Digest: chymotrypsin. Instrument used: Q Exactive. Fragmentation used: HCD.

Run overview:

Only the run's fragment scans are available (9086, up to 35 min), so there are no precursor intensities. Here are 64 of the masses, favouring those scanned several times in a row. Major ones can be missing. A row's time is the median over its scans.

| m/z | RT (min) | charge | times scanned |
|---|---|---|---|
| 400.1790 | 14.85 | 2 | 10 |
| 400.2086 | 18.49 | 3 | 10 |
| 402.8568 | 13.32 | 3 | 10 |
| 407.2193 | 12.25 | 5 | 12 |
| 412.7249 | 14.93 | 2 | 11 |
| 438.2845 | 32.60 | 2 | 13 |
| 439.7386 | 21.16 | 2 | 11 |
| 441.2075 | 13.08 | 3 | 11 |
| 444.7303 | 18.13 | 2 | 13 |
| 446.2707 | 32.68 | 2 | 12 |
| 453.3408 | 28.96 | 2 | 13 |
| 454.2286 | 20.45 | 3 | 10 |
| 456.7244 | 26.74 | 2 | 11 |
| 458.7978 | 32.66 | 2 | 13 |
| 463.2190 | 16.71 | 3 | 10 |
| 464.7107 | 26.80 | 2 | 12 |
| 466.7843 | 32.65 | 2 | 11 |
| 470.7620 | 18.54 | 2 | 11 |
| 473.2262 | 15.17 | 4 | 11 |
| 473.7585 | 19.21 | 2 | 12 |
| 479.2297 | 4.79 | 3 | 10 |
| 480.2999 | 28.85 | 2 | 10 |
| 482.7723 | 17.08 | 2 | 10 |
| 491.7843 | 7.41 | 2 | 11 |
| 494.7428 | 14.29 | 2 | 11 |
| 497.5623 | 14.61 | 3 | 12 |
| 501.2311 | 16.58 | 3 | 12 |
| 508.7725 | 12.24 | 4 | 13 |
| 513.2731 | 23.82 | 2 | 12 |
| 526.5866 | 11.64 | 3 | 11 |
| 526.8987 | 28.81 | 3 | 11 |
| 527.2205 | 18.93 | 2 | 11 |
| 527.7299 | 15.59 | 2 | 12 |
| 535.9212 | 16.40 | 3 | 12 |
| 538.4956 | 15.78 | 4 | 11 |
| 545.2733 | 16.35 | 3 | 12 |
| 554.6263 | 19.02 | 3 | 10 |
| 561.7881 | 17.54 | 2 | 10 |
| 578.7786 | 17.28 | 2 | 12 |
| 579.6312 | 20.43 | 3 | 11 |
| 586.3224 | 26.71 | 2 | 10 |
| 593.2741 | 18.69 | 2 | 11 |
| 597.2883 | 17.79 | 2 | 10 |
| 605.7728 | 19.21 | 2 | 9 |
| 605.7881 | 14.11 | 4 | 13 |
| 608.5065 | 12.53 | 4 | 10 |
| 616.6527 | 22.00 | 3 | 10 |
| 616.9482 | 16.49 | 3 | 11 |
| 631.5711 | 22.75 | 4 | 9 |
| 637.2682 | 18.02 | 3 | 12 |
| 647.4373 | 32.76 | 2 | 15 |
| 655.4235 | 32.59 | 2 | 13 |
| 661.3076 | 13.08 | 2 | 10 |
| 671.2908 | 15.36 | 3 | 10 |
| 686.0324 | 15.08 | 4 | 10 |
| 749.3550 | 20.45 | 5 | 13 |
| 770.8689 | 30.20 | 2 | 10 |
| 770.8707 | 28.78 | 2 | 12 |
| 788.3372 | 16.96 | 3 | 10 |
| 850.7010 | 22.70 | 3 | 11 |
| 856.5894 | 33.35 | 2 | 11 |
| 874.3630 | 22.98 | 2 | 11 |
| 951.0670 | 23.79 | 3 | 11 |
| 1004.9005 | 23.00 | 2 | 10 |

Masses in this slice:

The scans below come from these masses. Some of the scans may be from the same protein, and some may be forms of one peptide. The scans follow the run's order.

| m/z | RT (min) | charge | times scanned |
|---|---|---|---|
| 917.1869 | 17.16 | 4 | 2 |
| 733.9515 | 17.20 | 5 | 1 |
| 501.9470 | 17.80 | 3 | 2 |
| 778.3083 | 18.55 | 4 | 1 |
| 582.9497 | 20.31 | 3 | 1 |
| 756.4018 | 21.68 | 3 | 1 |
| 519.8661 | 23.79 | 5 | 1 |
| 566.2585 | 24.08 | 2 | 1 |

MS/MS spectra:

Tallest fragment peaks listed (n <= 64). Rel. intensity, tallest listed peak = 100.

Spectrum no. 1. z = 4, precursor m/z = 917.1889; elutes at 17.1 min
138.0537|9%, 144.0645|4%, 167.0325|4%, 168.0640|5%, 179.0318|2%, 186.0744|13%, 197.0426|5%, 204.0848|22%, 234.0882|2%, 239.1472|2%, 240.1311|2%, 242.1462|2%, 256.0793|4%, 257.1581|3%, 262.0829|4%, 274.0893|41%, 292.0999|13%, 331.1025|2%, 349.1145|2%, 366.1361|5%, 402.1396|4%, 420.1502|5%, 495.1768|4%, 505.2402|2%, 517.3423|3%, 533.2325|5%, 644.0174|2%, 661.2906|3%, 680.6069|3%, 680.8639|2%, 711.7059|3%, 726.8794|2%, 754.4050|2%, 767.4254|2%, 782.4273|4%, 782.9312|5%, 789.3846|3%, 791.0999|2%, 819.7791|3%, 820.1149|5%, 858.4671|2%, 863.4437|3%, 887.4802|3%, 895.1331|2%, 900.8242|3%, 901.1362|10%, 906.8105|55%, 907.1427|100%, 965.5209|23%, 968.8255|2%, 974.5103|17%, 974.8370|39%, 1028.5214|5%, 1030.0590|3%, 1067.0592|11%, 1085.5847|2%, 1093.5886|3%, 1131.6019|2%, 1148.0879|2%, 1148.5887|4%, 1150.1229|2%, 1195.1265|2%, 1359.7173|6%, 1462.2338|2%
Candidates, best first: not identified

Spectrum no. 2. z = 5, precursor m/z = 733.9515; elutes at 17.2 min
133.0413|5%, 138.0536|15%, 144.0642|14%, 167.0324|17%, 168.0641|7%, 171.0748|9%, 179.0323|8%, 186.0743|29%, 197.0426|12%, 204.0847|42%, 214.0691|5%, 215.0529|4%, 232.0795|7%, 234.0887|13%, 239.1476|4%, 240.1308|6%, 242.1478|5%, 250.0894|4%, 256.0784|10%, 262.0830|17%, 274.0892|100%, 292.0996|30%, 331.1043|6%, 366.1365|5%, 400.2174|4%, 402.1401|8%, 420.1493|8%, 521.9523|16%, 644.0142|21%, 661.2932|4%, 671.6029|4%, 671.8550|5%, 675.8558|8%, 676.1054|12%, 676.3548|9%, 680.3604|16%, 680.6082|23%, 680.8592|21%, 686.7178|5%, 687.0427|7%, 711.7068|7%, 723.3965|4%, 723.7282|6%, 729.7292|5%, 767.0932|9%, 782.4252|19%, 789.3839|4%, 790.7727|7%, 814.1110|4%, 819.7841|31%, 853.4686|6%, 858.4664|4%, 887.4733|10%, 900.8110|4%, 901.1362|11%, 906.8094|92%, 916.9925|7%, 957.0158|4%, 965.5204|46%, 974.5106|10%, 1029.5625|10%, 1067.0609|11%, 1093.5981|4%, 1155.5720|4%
Candidates, best first: unknown

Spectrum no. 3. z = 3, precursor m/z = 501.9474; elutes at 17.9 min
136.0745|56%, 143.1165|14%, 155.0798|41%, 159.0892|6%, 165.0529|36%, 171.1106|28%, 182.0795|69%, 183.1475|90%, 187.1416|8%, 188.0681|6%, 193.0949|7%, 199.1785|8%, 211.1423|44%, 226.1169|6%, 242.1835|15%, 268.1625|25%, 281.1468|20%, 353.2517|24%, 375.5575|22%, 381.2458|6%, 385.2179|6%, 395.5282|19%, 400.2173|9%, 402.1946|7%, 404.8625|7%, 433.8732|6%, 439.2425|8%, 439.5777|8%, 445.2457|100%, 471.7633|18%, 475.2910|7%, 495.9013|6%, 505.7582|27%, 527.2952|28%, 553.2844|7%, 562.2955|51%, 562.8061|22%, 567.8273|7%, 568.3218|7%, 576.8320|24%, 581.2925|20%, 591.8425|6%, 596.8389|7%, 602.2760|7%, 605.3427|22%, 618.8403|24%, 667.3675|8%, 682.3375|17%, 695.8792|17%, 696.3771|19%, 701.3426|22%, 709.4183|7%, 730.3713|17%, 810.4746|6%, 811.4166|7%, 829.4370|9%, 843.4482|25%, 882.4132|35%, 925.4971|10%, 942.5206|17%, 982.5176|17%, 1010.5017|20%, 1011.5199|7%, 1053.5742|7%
Candidates, best first:
#1 LGPIIKAETGDKVY | 0.99
Explained peaks:
m/z 445.25: y12 3+
m/z 182.08: y1
m/z 136.07: imm. Y
m/z 562.30: y10 2+
m/z 882.41: y8
m/z 171.11: b2
m/z 505.76: y9 2+
m/z 268.16: b3
m/z 618.84: y11 2+
m/z 353.25: a4
m/z 581.29: y5
m/z 281.15: y2
m/z 1010.50: y9
m/z 696.38: y13 2+ iso1
m/z 682.34: y6
m/z 695.88: y13 2+
m/z 143.12: a2
m/z 400.22: internal GDKV
m/z 667.37: y12 2+
m/z 553.28: y10-H2O 2+
m/z 402.19: internal TGDK
m/z 381.25: b4

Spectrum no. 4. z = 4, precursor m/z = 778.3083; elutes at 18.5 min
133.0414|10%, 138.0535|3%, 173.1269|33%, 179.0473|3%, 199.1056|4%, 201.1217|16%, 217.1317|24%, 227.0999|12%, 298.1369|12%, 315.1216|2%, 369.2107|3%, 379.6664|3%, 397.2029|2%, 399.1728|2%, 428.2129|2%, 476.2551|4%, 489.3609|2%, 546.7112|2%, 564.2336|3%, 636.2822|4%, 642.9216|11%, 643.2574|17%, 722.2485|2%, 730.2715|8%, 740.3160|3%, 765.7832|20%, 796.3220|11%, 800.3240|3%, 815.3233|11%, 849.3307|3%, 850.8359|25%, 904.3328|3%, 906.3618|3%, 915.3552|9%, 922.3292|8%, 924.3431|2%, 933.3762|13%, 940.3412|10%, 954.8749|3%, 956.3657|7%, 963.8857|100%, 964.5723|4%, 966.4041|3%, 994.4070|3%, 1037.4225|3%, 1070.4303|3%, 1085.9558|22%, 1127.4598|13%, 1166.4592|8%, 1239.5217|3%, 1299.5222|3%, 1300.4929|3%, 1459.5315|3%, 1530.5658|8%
Candidates, best first:
#1 TVSGTSSC(cam)C(cam)PFPEAVAC(cam)GDGHHC(cam)C(cam)PRGF | 0.99
Explained peaks:
m/z 963.89: y17 2+
m/z 173.13: a2
m/z 850.84: y15 2+
m/z 1085.96: y19 2+
m/z 765.78: y13 2+
m/z 643.26: y17 3+ iso1
m/z 201.12: b2
m/z 933.38: y7
m/z 1127.46: y9
m/z 227.10: internal PE
m/z 298.14: internal PEA
m/z 796.32: y6
m/z 642.92: y17 3+
m/z 815.32: y14 2+
m/z 940.34: b9
m/z 133.04: imm. C(cam)
m/z 915.36: y16 2+
m/z 730.27: y12 2+
m/z 922.33: b9-H2O
m/z 1166.46: b11-H2O
m/z 1530.57: y13
m/z 636.28: y5
m/z 476.26: y4
m/z 199.11: internal PE-CO
m/z 906.36: y16-H2O 2+
m/z 1070.43: y8
m/z 954.87: y17-H2O 2+
m/z 564.23: y9 2+
m/z 1459.53: y12
m/z 1037.42: b10
m/z 1299.52: y11
m/z 397.20: internal PEAV
m/z 428.21: b5-H2O

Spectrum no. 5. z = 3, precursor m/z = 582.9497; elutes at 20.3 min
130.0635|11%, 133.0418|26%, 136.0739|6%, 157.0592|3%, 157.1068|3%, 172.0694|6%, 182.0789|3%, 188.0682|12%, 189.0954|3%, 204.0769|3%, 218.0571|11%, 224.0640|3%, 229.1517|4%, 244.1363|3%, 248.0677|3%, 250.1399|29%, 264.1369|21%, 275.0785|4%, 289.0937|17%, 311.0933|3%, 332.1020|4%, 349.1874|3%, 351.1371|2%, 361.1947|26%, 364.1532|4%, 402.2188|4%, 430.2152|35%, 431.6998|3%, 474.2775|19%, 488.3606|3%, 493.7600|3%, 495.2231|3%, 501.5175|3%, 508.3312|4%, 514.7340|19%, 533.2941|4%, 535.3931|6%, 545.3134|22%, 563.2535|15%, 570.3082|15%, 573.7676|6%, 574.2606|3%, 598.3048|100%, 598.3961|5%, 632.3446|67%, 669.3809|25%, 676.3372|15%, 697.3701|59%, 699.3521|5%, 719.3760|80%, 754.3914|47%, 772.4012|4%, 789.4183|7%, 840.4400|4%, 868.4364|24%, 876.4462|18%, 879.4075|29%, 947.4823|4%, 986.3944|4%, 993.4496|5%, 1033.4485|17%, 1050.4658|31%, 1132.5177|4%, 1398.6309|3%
Candidates, best first:
#1 RSWPAVGNC(cam)SSALRW | 0.99
Explained peaks:
m/z 598.30: b5
m/z 719.38: y6
m/z 632.34: y5
m/z 697.37: b6
m/z 754.39: b7
m/z 430.22: b3
m/z 1050.47: y9
m/z 879.41: y7
m/z 361.19: y2
m/z 133.04: imm. C(cam)
m/z 669.38: a6
m/z 868.44: b8
m/z 545.31: y4
m/z 264.14: b4 2+
m/z 474.28: y3
m/z 514.73: b9 2+
m/z 1033.45: y9-NH3
m/z 570.31: a5
m/z 172.07: internal GN
m/z 993.45: y8
m/z 402.22: a3
m/z 840.44: a8
m/z 1132.52: y10-NH3
m/z 275.08: internal NC(cam)
m/z 244.14: b2
m/z 349.19: b6 2+
m/z 248.07: internal C(cam)S

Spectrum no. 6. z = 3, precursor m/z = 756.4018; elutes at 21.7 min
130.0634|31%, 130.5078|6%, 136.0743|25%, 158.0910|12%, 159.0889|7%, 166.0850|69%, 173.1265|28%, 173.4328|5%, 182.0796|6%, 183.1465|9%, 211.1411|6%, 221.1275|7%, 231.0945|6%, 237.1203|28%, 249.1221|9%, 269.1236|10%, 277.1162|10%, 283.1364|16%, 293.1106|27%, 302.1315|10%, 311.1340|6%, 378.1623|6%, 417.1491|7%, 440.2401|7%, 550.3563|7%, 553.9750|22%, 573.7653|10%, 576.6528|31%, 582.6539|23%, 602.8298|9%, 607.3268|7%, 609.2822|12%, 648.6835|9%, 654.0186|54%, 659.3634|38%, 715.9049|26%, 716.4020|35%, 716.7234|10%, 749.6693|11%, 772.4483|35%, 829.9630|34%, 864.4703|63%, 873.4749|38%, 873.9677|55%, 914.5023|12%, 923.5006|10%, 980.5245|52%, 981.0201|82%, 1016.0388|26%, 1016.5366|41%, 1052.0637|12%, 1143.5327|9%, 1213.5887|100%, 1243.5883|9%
Candidates, best first:
#1 RLEKEVGTPHGIILDSVDAAF | 0.90
Explained peaks:
m/z 981.02: b18 2+ iso1
m/z 166.09: y1
m/z 864.47: b16-H2O 2+
m/z 980.52: b18 2+
m/z 1016.54: b19 2+ iso1
m/z 659.36: b12 2+
m/z 873.47: b16 2+
m/z 772.45: b14 2+
m/z 716.40: b13 2+ iso1
m/z 829.96: b15 2+
m/z 237.12: y2
m/z 1016.04: b19 2+
m/z 715.90: b13 2+
m/z 914.50: b17-NH3 2+
m/z 609.28: y6
m/z 302.13: internal DSV
m/z 602.83: b11 2+

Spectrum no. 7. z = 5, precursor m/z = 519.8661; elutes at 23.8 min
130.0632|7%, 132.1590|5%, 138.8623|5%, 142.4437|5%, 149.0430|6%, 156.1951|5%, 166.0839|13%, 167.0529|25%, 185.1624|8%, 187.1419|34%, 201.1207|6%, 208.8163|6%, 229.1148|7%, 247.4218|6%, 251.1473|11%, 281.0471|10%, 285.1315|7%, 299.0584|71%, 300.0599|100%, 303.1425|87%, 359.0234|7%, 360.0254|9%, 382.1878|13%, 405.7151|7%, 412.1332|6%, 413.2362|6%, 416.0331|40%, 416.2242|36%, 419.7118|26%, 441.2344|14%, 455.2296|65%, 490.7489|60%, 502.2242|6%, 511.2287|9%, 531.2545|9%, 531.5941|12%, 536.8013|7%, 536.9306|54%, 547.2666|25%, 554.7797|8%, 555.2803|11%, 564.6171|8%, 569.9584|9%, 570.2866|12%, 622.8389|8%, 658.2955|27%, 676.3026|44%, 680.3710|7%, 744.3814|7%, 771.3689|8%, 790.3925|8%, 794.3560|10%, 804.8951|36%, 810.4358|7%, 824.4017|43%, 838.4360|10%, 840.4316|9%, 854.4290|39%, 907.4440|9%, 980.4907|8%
Candidates, best first:
#1 LKHDLC(cam)AAAQENTRVIVEMIHF | 0.99
Explained peaks:
m/z 303.14: y2
m/z 455.23: b8 2+
m/z 490.75: b9 2+
m/z 536.93: b14 3+
m/z 676.30: y5
m/z 854.43: b15 2+
m/z 416.22: y3
m/z 804.90: b14 2+
m/z 658.30: y5-H2O
m/z 419.71: b7 2+
m/z 547.27: y4
m/z 166.08: y1
m/z 382.19: internal MIH
m/z 251.15: internal IH
m/z 555.28: b10 2+ iso1
m/z 569.96: b15 3+
m/z 511.23: internal EMIH
m/z 622.84: y10 2+
m/z 554.78: b10 2+
m/z 980.49: b9
m/z 285.13: y2-H2O
m/z 744.38: y12 2+
m/z 229.11: internal DL
m/z 201.12: internal DL-CO

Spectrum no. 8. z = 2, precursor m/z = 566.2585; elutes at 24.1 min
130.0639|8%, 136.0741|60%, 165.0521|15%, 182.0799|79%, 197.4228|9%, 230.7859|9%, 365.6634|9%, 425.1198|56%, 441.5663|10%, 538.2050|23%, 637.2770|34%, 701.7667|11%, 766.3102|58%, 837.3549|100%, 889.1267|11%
Candidates, best first:
#1 C(pyrocam)GSHLVEALY | 0.35
#2 something unlisted | 0.65
Explained peaks:
m/z 837.35: b8
m/z 182.08: y1
m/z 136.07: imm. Y
m/z 766.31: b7
m/z 425.12: b4
m/z 637.28: b6
m/z 538.21: b5

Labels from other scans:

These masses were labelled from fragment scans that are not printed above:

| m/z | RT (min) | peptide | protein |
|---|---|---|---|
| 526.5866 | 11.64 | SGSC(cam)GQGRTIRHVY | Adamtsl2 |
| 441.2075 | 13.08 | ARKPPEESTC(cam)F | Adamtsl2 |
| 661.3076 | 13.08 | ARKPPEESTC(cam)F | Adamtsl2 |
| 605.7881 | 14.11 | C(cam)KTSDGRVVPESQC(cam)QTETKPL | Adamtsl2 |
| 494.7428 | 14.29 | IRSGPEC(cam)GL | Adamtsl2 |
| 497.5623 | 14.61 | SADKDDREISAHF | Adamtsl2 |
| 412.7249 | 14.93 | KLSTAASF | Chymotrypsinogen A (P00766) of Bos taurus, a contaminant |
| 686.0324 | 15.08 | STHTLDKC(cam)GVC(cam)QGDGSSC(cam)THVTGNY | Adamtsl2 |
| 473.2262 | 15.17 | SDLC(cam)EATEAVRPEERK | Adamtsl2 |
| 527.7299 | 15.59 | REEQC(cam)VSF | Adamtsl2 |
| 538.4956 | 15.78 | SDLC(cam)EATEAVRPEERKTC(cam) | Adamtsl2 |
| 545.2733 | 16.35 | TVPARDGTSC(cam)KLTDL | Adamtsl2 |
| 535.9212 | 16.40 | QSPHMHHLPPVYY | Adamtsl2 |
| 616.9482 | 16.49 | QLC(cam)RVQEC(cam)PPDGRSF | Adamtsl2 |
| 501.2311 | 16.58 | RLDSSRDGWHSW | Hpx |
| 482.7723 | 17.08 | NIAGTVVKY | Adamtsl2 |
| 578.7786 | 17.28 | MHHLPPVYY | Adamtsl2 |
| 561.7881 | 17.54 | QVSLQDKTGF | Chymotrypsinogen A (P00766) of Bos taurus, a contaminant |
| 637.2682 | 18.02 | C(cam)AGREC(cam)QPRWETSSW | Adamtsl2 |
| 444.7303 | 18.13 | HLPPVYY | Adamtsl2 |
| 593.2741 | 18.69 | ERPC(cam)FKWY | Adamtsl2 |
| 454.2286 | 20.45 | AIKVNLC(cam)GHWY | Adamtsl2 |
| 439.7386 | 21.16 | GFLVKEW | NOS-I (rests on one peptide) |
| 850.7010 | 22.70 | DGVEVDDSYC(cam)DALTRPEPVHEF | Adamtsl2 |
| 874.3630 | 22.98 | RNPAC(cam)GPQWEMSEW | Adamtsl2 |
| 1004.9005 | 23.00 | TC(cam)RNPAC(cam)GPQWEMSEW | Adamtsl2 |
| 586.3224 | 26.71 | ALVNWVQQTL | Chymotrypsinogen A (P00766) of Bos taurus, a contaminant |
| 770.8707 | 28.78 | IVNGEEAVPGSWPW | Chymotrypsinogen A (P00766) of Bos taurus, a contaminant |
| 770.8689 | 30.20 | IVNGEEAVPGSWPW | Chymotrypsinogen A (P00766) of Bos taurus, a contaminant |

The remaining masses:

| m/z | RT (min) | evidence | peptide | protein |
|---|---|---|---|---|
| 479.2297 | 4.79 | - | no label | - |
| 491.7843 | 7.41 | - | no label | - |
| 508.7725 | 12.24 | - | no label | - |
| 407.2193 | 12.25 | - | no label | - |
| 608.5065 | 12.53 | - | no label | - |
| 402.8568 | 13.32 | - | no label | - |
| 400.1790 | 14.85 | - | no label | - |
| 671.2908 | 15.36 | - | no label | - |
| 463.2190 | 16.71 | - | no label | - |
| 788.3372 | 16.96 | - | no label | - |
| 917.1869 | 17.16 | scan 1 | no label | - |
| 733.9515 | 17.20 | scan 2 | no label | - |
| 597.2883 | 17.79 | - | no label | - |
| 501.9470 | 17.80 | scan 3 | LGPIIKAETGDKVY | - |
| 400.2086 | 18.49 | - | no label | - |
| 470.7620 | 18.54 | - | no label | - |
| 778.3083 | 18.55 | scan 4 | TVSGTSSC(cam)C(cam)PFPEAVAC(cam)GDGHHC(cam)C(cam)PRGF | - |
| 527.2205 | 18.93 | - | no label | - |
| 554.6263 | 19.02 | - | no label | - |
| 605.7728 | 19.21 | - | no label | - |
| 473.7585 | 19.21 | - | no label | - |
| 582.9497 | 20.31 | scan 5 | RSWPAVGNC(cam)SSALRW | - |
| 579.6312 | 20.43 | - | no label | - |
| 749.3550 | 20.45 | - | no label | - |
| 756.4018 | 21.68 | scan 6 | RLEKEVGTPHGIILDSVDAAF | - |
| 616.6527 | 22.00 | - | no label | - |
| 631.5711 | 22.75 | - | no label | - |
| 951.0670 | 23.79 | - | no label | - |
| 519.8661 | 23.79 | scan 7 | LKHDLC(cam)AAAQENTRVIVEMIHF | - |
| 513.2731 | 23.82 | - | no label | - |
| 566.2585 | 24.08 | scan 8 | C(pyrocam)GSHLVEALY (only a guess) | - |
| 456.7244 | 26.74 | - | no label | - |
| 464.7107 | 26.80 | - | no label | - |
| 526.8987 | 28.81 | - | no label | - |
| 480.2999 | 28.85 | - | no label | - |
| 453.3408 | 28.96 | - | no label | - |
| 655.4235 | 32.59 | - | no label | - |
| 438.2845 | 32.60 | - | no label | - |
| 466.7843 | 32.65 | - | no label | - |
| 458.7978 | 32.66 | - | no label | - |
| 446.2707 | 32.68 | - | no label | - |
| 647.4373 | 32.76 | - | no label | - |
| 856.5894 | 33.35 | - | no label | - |